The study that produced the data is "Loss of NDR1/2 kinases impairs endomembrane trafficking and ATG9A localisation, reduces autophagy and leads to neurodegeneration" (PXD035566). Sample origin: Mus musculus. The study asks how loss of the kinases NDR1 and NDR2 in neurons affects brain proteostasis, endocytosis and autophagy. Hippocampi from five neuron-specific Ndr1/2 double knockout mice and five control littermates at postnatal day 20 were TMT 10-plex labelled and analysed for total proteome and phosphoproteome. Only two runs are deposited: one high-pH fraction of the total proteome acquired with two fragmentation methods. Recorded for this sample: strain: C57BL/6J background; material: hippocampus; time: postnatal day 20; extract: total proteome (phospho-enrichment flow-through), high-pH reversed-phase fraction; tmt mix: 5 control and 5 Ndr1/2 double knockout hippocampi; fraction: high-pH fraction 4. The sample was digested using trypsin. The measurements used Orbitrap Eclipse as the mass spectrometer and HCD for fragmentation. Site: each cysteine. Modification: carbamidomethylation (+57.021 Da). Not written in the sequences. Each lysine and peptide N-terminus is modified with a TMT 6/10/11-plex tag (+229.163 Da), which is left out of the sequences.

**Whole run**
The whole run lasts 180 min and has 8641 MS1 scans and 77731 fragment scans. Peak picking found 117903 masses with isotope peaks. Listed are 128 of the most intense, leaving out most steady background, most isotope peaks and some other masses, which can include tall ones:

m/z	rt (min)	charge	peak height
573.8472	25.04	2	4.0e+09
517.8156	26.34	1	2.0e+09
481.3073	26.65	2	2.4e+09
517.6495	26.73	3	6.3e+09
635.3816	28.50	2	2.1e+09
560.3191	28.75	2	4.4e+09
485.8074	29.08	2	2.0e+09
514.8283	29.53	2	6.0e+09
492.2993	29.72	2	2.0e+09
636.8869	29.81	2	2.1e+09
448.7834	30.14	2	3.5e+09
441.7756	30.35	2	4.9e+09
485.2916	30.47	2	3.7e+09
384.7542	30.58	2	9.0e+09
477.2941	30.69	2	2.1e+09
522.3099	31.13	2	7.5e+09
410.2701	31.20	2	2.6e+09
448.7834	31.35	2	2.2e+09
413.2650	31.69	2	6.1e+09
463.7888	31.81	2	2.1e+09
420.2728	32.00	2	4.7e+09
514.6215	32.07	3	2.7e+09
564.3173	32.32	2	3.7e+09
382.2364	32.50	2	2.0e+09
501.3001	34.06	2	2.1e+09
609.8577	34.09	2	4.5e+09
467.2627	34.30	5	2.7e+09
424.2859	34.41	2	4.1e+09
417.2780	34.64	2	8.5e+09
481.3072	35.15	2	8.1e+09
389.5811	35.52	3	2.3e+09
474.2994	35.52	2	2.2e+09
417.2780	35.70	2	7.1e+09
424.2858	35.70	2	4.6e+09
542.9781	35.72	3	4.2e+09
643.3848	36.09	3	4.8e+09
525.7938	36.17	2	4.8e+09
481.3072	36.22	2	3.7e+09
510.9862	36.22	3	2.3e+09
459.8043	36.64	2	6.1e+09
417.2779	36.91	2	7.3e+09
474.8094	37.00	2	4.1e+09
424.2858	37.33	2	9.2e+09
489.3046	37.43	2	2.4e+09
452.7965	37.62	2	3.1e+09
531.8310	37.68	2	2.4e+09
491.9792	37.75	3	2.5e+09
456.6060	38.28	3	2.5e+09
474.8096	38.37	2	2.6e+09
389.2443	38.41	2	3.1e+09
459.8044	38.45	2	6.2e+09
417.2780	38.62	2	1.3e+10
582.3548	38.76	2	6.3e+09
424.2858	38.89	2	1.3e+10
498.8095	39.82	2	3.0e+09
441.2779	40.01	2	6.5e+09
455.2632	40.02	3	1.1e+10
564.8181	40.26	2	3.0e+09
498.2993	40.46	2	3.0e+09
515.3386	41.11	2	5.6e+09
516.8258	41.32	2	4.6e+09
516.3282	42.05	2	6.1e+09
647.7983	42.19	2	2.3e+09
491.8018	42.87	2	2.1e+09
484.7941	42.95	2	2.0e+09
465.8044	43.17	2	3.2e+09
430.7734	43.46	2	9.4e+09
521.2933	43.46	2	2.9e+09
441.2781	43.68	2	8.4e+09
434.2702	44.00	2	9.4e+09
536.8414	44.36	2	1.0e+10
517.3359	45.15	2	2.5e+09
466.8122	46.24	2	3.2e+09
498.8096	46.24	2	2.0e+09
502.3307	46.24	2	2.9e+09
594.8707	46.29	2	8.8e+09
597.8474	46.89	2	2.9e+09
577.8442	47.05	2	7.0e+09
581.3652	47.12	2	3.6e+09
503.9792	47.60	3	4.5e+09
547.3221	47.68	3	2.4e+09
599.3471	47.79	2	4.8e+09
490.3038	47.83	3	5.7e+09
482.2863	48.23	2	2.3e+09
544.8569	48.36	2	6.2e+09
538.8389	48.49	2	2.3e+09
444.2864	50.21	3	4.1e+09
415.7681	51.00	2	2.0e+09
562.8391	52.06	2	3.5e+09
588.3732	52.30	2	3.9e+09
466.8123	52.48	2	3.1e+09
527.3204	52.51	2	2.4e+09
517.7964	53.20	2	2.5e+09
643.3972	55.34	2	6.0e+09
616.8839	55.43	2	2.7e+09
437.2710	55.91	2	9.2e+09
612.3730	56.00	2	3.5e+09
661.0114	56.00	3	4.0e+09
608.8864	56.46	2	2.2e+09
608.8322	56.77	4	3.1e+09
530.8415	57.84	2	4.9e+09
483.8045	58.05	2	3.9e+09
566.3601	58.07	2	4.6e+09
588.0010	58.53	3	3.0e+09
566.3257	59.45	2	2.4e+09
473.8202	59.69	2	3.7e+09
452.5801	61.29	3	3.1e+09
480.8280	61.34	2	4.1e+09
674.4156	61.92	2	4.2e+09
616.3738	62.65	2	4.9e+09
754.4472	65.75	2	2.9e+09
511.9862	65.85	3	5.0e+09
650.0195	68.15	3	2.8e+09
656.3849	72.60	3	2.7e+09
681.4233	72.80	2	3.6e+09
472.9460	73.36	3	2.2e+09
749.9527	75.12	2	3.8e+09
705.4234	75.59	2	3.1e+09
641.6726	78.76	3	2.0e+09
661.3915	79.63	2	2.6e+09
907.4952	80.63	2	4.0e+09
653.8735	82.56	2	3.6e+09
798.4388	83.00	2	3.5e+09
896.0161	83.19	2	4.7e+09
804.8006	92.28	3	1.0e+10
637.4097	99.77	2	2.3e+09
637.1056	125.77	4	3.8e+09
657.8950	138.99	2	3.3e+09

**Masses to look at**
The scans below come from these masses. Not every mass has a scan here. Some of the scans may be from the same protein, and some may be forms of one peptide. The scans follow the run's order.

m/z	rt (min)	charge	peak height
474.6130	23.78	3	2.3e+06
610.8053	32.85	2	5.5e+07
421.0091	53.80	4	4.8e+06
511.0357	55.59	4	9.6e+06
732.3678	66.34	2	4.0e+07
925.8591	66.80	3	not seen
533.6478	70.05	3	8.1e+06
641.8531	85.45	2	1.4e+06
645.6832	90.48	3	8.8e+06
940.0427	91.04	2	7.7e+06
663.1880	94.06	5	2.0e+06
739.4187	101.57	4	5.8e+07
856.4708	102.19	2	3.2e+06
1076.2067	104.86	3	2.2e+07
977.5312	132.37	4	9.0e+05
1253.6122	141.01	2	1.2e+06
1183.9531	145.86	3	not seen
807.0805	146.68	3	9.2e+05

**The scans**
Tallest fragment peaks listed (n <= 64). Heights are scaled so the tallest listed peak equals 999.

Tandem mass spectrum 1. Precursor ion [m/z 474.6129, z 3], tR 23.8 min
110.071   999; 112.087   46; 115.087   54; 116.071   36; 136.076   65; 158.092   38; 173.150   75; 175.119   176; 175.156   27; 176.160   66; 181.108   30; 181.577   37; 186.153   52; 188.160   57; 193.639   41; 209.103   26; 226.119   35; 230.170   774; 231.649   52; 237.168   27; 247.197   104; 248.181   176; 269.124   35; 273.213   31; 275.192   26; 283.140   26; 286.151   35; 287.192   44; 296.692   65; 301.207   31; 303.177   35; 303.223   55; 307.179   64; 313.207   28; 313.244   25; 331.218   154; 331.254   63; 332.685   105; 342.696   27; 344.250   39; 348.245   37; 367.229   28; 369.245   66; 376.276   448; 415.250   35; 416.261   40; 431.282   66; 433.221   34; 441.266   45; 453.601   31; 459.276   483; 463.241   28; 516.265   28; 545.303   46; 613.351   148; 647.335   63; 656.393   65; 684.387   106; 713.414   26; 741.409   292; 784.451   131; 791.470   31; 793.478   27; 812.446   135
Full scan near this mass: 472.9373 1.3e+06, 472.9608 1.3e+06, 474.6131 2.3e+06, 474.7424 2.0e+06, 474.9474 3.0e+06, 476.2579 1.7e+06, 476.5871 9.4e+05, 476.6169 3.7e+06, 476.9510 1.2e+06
Top candidate: TQPGAGAHPK
Probability: 99%
From: Protein sprouty homolog 3 (Spry3, Q3UUD2)
Peak labels: H immonium (110.071); internal AH-CO (181.108); internal AH (209.103); internal QP (226.119); whole tag (230.170); y2++ (237.168); internal QPG (283.140); a1 (303.223); b1 (331.218); y1 (376.276); a2 (431.282); b2-H2O (441.266); b2 (459.276); b4 (613.351); a5 (656.393); b5 (684.387); a6 (713.414); b6 (741.409); a7 (784.451); b7 (812.446)

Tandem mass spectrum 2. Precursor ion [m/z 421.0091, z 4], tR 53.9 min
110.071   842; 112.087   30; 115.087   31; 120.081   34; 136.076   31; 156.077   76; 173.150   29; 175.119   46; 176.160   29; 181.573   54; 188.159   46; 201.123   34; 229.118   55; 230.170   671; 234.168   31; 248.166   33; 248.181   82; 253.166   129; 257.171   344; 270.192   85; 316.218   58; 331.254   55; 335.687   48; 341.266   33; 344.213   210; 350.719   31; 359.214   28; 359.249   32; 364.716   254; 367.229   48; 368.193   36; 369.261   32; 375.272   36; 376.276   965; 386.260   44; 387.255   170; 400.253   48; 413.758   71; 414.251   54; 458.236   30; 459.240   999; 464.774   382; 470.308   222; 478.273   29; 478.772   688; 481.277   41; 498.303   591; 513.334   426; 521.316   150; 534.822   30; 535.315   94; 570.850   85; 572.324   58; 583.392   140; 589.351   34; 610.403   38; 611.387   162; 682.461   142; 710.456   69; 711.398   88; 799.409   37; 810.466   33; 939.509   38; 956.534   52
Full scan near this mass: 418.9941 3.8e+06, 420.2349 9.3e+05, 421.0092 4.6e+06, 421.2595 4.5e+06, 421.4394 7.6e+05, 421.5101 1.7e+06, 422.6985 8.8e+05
Top candidate: NDIRVEIVHK
Probability: 99%
From: Kin of IRRE-like protein 3 (Kirrel3, Q8BR86)
Peak labels: H immonium (110.071); R-NH3 immonium (112.087); internal DI-CO (201.123); internal DI (229.118); whole tag (230.170); y2++ (257.171); internal IR (270.192); a1 (316.218); b1 (344.213); y1-NH3 (359.249); b4++ (364.716); internal IRV (369.261); y1 (376.276); b5++ (414.251); b2 (459.240); b6++ (478.772); internal IRVE (498.303); y2 (513.334); b7++ (535.315); b3 (572.324); b4-NH3 (711.398); b5-NH3 (810.466); b6-NH3 (939.509); b6 (956.534)

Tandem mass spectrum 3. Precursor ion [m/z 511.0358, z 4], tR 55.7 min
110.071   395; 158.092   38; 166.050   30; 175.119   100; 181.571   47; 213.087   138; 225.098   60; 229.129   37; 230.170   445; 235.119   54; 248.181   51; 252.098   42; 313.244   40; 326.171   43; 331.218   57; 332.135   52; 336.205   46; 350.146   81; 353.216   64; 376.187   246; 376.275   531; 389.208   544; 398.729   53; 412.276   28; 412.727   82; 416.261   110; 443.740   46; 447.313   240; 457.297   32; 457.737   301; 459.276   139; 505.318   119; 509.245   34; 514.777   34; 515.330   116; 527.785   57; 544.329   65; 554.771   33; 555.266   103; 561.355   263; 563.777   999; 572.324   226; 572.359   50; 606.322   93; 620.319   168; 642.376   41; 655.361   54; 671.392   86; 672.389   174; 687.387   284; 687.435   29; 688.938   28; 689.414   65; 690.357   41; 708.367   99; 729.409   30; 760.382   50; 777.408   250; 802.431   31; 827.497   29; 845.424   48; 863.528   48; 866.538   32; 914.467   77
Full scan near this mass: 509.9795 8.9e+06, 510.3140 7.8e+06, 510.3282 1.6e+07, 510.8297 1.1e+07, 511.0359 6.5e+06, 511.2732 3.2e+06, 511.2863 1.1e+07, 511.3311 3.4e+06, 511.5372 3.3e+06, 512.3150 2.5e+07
Top candidate: FREDHPDLIQNAK
Probability: 99%
From: Nucleolar transcription factor 1 (Ubtf, P25976)
Peak labels: H immonium (110.071); internal PD (213.087); whole tag (230.170); internal HP (235.119); internal PDL (326.171); internal DHP (350.146); b7+++ (376.187); y1 (376.275); b4++ (389.208); y2 (447.313); b5++ (457.737); b2-H2O (515.330); y3-NH3 (544.329); b7-H2O++ (554.771); b7-NH3++ (555.266); y3 (561.355); b7++ (563.777); b8++ (620.319); y4-NH3 (672.389); y4 (689.414); b4-NH3 (760.382); b4 (777.408); b5 (914.467)

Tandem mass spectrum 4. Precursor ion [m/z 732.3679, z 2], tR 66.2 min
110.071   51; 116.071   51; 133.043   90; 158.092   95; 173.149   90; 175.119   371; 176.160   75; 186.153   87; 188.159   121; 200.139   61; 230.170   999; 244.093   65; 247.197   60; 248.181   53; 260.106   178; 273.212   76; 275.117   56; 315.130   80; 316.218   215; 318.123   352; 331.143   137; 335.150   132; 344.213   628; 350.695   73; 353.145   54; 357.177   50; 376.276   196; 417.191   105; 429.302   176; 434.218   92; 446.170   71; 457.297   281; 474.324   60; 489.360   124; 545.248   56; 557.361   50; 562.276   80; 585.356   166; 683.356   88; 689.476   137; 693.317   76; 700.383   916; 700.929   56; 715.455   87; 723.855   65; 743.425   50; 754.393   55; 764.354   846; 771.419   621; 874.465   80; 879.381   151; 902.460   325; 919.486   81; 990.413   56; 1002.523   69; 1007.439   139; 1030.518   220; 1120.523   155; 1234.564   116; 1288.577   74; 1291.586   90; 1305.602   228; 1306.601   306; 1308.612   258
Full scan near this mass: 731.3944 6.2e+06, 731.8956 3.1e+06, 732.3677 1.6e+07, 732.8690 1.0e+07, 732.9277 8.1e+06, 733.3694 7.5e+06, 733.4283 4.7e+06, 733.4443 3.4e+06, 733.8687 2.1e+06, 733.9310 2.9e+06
Top candidate: NLQDAMQVCR
Probability: 99%
From: T-complex protein 1 subunit gamma (Cct3, P80318)
Peak labels: C(cam) immonium (133.043); y1-NH3 (158.092); y1 (175.119); whole tag (230.170); internal QD (244.093); internal MQ (260.106); internal QDA (315.130); a1 (316.218); y2-NH3 (318.123); internal AMQ (331.143); y2 (335.150); b1 (344.213); internal LQD (357.177); y3-NH3 (417.191); a2 (429.302); y3 (434.218); internal QDAM (446.170); b2 (457.297); y4-NH3 (545.248); a3 (557.361); y4 (562.276); b3 (585.356); b4-NH3 (683.356); y5 (693.317); b4 (700.383); precursor-NH3++ (723.855); a5 (743.425); b5-NH3 (754.393); y6 (764.354); b5 (771.419); a6 (874.465); y7 (879.381); b6 (902.460); y8-NH3 (990.413); a7 (1002.523); y8 (1007.439); b7 (1030.518); y9 (1120.523)

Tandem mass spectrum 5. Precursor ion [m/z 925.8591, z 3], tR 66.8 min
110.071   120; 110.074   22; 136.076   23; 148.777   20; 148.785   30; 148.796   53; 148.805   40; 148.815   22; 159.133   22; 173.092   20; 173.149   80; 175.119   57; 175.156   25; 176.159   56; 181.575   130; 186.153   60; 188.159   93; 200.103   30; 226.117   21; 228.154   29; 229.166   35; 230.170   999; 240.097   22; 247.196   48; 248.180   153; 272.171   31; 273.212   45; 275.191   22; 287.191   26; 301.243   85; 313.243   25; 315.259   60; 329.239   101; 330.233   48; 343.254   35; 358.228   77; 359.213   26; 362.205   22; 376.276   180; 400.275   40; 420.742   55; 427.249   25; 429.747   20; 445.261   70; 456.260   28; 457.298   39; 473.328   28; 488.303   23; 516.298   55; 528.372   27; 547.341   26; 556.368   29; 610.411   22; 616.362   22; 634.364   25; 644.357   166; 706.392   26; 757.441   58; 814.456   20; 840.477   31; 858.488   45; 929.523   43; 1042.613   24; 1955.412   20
Top candidate: QSAQLTALAAQQQASGKEEK with an M+1 precursor
Probability: 99%
From: Synapse-associated protein 1 (Syap1, Q9D5V6)
Peak labels: whole tag (230.170); a1 (330.233); b1 (358.228); y1 (376.276); b2-H2O (427.249); b2 (445.261); a3 (488.303); b3 (516.298); a4 (616.362); y3 (634.364); b4 (644.357); b5 (757.441); b6-H2O (840.477); b6 (858.488); b7 (929.523); b8 (1042.613)

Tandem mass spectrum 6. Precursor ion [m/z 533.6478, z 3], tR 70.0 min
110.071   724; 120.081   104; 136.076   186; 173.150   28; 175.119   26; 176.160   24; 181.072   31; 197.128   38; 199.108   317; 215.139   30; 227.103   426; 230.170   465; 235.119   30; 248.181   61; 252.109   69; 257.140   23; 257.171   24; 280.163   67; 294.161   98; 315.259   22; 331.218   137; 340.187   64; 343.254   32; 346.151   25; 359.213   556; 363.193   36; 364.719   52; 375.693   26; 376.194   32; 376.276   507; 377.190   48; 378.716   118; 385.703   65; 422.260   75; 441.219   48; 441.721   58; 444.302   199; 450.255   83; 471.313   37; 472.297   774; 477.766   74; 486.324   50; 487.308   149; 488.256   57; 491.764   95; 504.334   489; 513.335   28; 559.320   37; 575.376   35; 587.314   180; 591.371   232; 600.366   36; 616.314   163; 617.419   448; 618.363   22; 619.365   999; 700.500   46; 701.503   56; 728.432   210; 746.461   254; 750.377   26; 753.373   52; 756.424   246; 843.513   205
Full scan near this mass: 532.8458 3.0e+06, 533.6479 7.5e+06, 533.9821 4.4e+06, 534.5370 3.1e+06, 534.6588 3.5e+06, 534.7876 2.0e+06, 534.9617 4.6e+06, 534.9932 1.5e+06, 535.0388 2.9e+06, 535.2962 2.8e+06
Top candidate: EIFHPEIQK
Probability: 99%
From: GTPase-activating Rap/Ran-GAP domain-like protein 3 (Garnl3, Q3V0G7)
Peak labels: H immonium (110.071); F immonium (120.081); internal PE-CO (199.108); internal PE (227.103); whole tag (230.170); internal HP (235.119); a1 (331.218); internal PEI (340.187); b1 (359.213); y1 (376.276); b4++ (378.716); y5++ (422.260); a2 (444.302); b2 (472.297); y2-H2O (486.324); y2-NH3 (487.308); b6++ (491.764); y2 (504.334); a3 (591.371); y3 (617.419); b3 (619.365); a4 (728.432); y4 (746.461); b4 (756.424); y5 (843.513)

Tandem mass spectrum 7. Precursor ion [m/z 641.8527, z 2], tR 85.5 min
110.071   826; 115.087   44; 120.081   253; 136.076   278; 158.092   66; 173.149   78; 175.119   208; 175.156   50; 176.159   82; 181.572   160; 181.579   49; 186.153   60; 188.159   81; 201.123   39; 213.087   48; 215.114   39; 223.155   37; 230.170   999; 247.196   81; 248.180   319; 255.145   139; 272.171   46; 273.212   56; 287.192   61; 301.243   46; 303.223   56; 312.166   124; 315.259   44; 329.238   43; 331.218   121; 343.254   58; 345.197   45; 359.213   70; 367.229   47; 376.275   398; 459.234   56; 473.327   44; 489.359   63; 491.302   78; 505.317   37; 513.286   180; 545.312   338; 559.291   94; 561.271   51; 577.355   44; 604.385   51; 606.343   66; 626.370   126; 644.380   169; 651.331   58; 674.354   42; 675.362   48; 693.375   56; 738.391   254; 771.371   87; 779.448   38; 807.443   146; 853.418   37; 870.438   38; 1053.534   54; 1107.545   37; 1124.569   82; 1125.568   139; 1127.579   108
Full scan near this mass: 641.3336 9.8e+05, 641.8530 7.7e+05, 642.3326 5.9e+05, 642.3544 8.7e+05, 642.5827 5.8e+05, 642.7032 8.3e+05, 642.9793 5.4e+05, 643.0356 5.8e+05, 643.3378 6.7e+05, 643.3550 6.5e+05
Top candidate: TVDVYFGPR
Probability: 99%
From: Kin of IRRE-like protein 3 (Kirrel3, Q8BR86)
Peak labels: F immonium (120.081); Y immonium (136.076); y1-NH3 (158.092); y1 (175.119); whole tag (230.170); y2-NH3 (255.145); y2 (272.171); a1 (303.223); y3-NH3 (312.166); b1 (331.218); y4-NH3 (459.234); b3 (545.312); b4-H2O (626.370); b4 (644.380); y6 (738.391); a5 (779.448); b5 (807.443); y7 (853.418)

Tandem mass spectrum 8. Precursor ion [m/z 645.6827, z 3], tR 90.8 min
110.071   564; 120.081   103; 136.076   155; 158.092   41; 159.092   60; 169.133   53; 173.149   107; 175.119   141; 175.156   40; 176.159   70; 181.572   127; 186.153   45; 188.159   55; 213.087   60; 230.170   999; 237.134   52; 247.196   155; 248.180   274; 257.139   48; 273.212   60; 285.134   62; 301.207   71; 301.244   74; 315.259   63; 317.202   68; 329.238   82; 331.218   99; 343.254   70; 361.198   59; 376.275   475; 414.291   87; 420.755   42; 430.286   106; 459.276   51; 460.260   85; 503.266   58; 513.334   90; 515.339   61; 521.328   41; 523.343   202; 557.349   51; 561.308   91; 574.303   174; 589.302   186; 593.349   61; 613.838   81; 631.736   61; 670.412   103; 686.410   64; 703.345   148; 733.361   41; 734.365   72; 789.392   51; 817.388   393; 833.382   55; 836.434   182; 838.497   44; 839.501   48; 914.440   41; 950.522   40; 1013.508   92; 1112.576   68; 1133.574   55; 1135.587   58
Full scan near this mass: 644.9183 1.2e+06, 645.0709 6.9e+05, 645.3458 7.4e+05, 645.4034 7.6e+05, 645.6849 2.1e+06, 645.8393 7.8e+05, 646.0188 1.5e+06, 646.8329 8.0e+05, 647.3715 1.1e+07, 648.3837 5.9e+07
Top candidate: SLYQDLM(ox)PDLHK with an M+1 precursor
Probability: 90%
From: GTPase-activating Rap/Ran-GAP domain-like protein 3 (Garnl3, Q3V0G7)
Peak labels: H immonium (110.071); Y immonium (136.076); whole tag (230.170); b1 (317.202); y1 (376.275); b2 (430.286); y2 (513.334); b3 (593.349); b5 (836.434); y5 (838.497); y5 isotope (839.501)

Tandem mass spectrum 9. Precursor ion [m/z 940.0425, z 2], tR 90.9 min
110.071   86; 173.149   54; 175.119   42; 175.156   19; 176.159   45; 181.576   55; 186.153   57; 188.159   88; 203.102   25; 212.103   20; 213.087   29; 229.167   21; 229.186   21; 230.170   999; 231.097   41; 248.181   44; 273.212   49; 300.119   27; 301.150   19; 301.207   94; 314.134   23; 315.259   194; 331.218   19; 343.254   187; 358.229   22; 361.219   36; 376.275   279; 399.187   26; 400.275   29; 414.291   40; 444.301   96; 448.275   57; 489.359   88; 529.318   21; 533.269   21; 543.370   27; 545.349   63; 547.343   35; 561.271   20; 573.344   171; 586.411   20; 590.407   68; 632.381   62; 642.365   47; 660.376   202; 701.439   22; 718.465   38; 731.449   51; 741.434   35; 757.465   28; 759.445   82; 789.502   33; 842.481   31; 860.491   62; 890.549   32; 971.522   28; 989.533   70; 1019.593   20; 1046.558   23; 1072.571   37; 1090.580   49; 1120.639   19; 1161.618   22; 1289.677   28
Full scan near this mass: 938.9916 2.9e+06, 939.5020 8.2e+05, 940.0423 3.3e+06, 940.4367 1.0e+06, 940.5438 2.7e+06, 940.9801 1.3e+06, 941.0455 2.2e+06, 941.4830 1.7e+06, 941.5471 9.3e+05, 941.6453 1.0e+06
Top candidate: ITESVTETAQTIK
Probability: 99%
From: Synapse-associated protein 1 (Syap1, Q9D5V6)
Peak labels: internal TE-CO (203.102); internal TE-H2O (213.087); whole tag (230.170); internal TE (231.097); internal TAQ (301.150); a1 (315.259); b1 (343.254); y1 (376.275); b2 (444.301); y2 (489.359); a3 (545.349); b3 (573.344); y3 (590.407); a4 (632.381); b4-H2O (642.365); b4 (660.376); y4-NH3 (701.439); y4 (718.465); a5 (731.449); b5-H2O (741.434); b5 (759.445); y5 (789.502); b6-H2O (842.481); b6 (860.491); y6 (890.549); b7-H2O (971.522); b7 (989.533); y7 (1019.593); b8-H2O (1072.571); b8 (1090.580); y8 (1120.639); b9 (1161.618); b10 (1289.677)

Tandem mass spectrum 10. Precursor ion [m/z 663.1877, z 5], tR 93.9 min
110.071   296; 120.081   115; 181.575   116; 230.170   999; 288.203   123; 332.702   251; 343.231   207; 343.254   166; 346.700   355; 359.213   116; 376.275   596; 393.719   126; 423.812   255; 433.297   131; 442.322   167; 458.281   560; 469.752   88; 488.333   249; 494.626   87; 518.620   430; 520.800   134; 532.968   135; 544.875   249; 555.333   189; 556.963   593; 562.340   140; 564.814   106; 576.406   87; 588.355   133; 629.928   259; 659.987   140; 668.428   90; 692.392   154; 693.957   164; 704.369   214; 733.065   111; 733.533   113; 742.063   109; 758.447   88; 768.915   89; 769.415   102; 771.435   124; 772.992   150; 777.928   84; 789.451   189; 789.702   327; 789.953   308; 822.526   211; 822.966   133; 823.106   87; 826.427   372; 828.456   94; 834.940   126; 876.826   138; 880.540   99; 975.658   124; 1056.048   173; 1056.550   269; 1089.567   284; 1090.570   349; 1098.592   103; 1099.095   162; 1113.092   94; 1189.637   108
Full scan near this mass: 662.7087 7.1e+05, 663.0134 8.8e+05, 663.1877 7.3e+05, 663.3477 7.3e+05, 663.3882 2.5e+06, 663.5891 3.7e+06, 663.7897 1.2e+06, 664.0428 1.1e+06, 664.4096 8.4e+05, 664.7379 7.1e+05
Top candidate: IVSRPEELREDDVGTGAGLLEIKK
Probability: 99%
From: T-complex protein 1 subunit gamma (Cct3, P80318)
Peak labels: whole tag (230.170); b4++ (343.231); b1 (343.254); y1 (376.275); y3++ (423.812); b2 (442.322); y4++ (488.333); b11+++ (518.620); b7++ (520.800); y5++ (544.875); b12+++ (556.963); y7++ (629.928); b4-NH3 (668.428); y9++ (693.957); b18+++ (704.369); y2 (733.533); b19+++ (742.063); b11-NH3++ (768.915); b11-NH3++ isotope (769.415); y11++ (772.992); y12++ (822.526); b12-NH3++ (826.427); b12++ (834.940); y4 (975.658); b18++ (1056.048); b18++ isotope (1056.550)

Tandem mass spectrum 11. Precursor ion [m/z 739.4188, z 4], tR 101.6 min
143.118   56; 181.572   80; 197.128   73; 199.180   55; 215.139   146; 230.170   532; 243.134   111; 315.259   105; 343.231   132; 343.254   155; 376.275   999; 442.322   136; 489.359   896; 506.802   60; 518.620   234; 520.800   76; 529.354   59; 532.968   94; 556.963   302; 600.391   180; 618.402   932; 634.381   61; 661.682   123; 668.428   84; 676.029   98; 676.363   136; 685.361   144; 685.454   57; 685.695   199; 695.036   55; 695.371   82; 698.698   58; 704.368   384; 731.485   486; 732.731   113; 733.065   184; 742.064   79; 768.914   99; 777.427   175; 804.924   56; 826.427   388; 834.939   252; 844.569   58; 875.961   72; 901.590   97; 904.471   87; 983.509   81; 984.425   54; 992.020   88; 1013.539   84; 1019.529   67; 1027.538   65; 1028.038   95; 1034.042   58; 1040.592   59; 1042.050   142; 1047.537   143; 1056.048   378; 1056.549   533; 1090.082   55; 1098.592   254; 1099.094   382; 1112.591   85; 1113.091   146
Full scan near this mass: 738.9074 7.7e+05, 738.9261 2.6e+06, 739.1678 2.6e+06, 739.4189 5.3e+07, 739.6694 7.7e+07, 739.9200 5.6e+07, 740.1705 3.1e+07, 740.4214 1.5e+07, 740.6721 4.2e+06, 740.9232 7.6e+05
Relative to scan 10, this peptide measures about 357.26 Da lighter. Shared peaks include scan 10's b7++, b11+++, b12++, b12+++, b18++, b18+++, b19+++ and y1. Moved by the same mass: scan 10's y4 to 618.402 (y3 here).
Top candidate: IVSRPEELREDDVGTGAGLLEIK
Probability: 99%
From: T-complex protein 1 subunit gamma (Cct3, P80318)
Peak labels: internal EL-CO (215.139); whole tag (230.170); internal EL (243.134); a1 (315.259); b4++ (343.231); b1 (343.254); y1 (376.275); b2 (442.322); y2 (489.359); b11+++ (518.620); b7++ (520.800); b3 (529.354); b12+++ (556.963); y3-H2O (600.391); y3 (618.402); b16+++ (661.682); b4-NH3 (668.428); b17+++ (685.361); b4 (685.454); b17+++ isotope (685.695); b18+++ (704.368); y4 (731.485); b19+++ (742.064); b11-NH3++ (768.914); b11++ (777.427); b12-NH3++ (826.427); b12++ (834.939); y5 (844.569); b13-NH3++ (875.961); y6 (901.590); b14-NH3++ (904.471); b16-NH3++ (983.509); b16++ (992.020); b17++ (1027.538); b17++ isotope (1028.038); b7 (1040.592); b18-NH3++ (1047.537); b18++ (1056.048); b18++ isotope (1056.549); b19++ (1112.591); b19++ isotope (1113.091)

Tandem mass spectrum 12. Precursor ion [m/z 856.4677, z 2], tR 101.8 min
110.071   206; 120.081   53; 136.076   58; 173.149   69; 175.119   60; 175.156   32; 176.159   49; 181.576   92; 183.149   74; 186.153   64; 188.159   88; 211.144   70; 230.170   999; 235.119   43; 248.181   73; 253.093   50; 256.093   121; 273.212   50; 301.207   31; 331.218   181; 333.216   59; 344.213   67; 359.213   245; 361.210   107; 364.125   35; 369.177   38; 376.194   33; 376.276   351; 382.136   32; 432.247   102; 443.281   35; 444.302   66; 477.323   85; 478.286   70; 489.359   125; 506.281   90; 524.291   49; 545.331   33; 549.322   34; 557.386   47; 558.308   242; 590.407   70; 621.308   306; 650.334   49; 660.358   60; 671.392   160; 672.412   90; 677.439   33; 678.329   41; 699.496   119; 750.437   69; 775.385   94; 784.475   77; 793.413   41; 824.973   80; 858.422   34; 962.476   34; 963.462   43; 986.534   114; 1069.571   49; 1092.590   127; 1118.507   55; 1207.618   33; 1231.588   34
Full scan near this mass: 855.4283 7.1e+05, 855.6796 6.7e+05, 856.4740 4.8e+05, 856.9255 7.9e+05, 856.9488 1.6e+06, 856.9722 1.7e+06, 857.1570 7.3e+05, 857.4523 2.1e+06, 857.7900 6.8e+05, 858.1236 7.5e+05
Top candidate: MALDDM(ox)ISTLK
Probability: 99%
From: T-complex protein 1 subunit gamma (Cct3, P80318)
Peak labels: whole tag (230.170); a1 (333.216); b1 (361.210); y1 (376.276); b2 (432.247); y2 (489.359); b3 (545.331); y3 (590.407); b4 (660.358); y4 (677.439); b5 (775.385); b6-CH4SO (858.422)
Likely co-fragmented peptide: NVDLLSDM(ox)VQEHDEPILK/3 at m/z 857.12, with b2 (443.281); b3 (558.308); b4 (671.392); y4 (699.496); b5 (784.475); b7 (986.534)

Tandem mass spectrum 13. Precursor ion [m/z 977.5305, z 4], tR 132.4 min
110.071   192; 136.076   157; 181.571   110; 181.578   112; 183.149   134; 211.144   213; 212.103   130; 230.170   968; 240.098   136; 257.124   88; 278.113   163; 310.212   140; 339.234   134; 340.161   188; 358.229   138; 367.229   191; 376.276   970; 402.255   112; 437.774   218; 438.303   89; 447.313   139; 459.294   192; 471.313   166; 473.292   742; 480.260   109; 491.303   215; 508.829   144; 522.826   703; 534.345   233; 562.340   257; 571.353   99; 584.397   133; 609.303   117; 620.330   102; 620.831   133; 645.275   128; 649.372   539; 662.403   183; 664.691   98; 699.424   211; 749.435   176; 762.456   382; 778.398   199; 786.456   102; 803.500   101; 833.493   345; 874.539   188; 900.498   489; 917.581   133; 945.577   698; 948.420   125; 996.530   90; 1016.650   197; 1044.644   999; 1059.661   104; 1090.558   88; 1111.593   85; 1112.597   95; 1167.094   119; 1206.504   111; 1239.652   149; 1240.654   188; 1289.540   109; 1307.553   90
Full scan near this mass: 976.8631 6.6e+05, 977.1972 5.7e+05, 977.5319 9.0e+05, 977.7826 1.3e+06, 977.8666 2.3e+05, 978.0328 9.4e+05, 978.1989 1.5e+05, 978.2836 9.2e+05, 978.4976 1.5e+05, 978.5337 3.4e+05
Top candidate: KSEAAVPPWVESHDEETIQQQILALSADK
Probability: 90%
From: Synapse-associated protein 1 (Syap1, Q9D5V6)
Peak labels: H immonium (110.071); whole tag (230.170); internal QQ (257.124); y1 (376.276); b3++ (402.255); b4++ (437.774); b5++ (473.292); internal VPPW (480.260); y2 (491.303); b6++ (522.826); y3 (562.340); b7++ (571.353); internal PPWVE (609.303); y4 (649.372); b14+++ (664.691); y5 (762.456); b3 (803.500); y6 (833.493); b4 (874.539); a5 (917.581); b5 (945.577); b14++ (996.530); a6 (1016.650); b6 (1044.644); y8 (1059.661); b17-H2O++ (1167.094)

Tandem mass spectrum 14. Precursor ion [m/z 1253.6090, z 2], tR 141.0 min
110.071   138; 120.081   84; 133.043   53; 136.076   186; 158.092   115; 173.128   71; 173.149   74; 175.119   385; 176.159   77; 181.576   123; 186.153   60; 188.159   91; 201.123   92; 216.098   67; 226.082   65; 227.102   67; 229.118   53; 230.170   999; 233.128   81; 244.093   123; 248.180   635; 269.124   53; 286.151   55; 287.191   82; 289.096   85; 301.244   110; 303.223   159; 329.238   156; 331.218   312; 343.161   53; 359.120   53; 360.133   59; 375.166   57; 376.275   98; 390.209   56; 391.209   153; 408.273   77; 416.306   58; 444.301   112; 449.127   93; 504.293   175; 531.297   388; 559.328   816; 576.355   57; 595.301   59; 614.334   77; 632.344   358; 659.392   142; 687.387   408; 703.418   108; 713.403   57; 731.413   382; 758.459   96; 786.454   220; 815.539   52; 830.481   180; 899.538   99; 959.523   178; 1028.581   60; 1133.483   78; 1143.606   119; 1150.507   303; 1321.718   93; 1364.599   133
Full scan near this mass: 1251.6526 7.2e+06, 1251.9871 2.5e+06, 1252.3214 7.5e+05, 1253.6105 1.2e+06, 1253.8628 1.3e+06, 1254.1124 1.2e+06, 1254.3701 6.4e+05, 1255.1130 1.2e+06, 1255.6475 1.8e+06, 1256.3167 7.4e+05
Top candidate: no peptide assigned

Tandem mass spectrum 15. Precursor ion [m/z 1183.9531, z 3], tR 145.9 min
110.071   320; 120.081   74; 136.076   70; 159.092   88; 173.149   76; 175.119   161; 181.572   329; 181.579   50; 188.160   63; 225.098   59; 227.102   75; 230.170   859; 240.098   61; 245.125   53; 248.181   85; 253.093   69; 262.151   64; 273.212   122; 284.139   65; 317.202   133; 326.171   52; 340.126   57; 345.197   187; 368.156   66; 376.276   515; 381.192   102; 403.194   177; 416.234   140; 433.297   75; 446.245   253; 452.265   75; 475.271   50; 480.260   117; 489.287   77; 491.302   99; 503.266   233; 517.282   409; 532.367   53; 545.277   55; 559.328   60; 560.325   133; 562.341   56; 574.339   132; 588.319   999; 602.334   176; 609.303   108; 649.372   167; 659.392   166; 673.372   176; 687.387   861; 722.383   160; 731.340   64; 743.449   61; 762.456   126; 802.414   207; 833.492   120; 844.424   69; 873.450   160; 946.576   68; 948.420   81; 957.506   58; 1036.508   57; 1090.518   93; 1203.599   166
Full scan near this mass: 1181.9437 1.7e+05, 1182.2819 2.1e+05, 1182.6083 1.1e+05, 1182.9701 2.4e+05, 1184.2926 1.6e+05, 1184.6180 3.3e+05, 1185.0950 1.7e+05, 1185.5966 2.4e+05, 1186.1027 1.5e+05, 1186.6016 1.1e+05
Relative to scan 13, this peptide measures about 357.26 Da lighter. The peaks in common include scan 13's y1, y2, y3, y4, y5 and y6. Shifted by that mass: that scan's b3 to 446.245 (b2 here), b4 to 517.282 (b3 here), b5 to 588.319 (b4 here), b6 to 687.387 (b5 here).
Top candidate: SEAAVPPWVESHDEETIQQQILALSADK
Probability: 90%
From: Synapse-associated protein 1 (Syap1, Q9D5V6)
Peak labels: H immonium (110.071); W immonium (159.092); internal SH (225.098); whole tag (230.170); internal HD (253.093); internal PW (284.139); b1 (317.202); internal SHD (340.126); y1 (376.276); internal PPW (381.192); b2 (446.245); internal VPPW (480.260); a3 (489.287); y2 (491.302); b3 (517.282); a4 (560.325); y3 (562.341); b4 (588.319); internal PPWVE (609.303); y4 (649.372); a5 (659.392); b5 (687.387); y5 (762.456); y6 (833.492); y7 (946.576)

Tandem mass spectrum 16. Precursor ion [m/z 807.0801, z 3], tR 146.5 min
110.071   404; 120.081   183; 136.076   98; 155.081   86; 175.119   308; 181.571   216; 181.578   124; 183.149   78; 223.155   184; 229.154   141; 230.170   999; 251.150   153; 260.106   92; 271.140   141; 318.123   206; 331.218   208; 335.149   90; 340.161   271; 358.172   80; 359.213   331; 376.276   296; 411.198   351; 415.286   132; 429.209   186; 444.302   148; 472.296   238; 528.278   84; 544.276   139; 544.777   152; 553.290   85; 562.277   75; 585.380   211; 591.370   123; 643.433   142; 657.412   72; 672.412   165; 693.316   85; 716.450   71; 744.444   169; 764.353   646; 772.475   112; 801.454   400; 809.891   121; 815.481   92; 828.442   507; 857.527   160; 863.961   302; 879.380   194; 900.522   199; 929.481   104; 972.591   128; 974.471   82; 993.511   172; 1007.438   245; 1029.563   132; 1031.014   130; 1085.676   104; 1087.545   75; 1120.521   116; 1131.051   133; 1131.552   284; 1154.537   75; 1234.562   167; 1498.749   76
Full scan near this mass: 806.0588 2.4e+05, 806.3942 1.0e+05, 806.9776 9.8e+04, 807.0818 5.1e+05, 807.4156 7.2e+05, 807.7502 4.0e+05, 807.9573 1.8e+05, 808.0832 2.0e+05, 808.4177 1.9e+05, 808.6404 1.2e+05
Relative to scan 4, this peptide measures about 955.50 Da heavier. The peaks in common include scan 4's y1, y2, y4, y5, y6, y7, y8 and y9.
Top candidate: EILSEVERNLQDAMQVCR
Probability: 99%
From: T-complex protein 1 subunit gamma (Cct3, P80318)
Peak labels: y1 (175.119); whole tag (230.170); internal MQ (260.106); y2-NH3 (318.123); a1 (331.218); y2 (335.149); b1 (359.213); a2 (444.302); b2 (472.296); y4 (562.277); b3 (585.380); b4 (672.412); y5 (693.316); y6 (764.353); b5 (801.454); y13++ (809.891); b12++ (828.442); b13++ (863.961); y7 (879.380); b6 (900.522); b14++ (929.481); y16++ (974.471); b15++ (993.511); y8 (1007.438); b7 (1029.563); y17++ (1031.014); y9 (1120.521); y10 (1234.562)

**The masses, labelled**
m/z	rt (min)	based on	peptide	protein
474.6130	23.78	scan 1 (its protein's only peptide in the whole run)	TQPGAGAHPK	Spry3 (rests on one peptide)
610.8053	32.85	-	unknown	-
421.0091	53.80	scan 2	NDIRVEIVHK	Kirrel3
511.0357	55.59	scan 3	FREDHPDLIQNAK	Ubtf
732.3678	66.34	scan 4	NLQDAMQVCR	Cct3
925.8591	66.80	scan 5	QSAQLTALAAQQQASGKEEK with an M+1 precursor	Syap1
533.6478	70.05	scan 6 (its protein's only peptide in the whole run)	EIFHPEIQK	Garnl3 (rests on one peptide)
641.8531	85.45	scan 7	TVDVYFGPR	Kirrel3
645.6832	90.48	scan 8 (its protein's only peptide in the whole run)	SLYQDLM(ox)PDLHK with an M+1 precursor	Garnl3 (rests on one peptide)
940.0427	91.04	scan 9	ITESVTETAQTIK	Syap1
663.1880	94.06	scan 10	IVSRPEELREDDVGTGAGLLEIKK	Cct3
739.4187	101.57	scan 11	IVSRPEELREDDVGTGAGLLEIK	Cct3
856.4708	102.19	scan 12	MALDDM(ox)ISTLK	Cct3
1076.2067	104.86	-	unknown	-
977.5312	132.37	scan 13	KSEAAVPPWVESHDEETIQQQILALSADK	Syap1
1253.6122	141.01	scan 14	unknown	-
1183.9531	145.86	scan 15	SEAAVPPWVESHDEETIQQQILALSADK	Syap1
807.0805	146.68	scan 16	EILSEVERNLQDAMQVCR	Cct3

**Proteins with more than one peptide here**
- Scans 2 and 7: 2 peptides of Kin of IRRE-like protein 3 (Kirrel3, Q8BR86). These scans cover residues 328-336 and 575-584 of its 778 residues.
- Scans 4, 10, 11, 12 and 16: 5 peptides of T-complex protein 1 subunit gamma (Cct3, P80318). These scans cover residues 128-138, 331-354 and 382-399 of its 545 residues.
- Scans 5, 9, 13 and 15: 4 peptides of Synapse-associated protein 1 (Syap1, Q9D5V6). These scans cover residues 86-98, 133-161 and 225-244 of its 365 residues.
- Scans 6 and 8: 2 peptides of GTPase-activating Rap/Ran-GAP domain-like protein 3 (Garnl3, Q3V0G7). These scans cover residues 204-212 and 429-440 of its 1038 residues.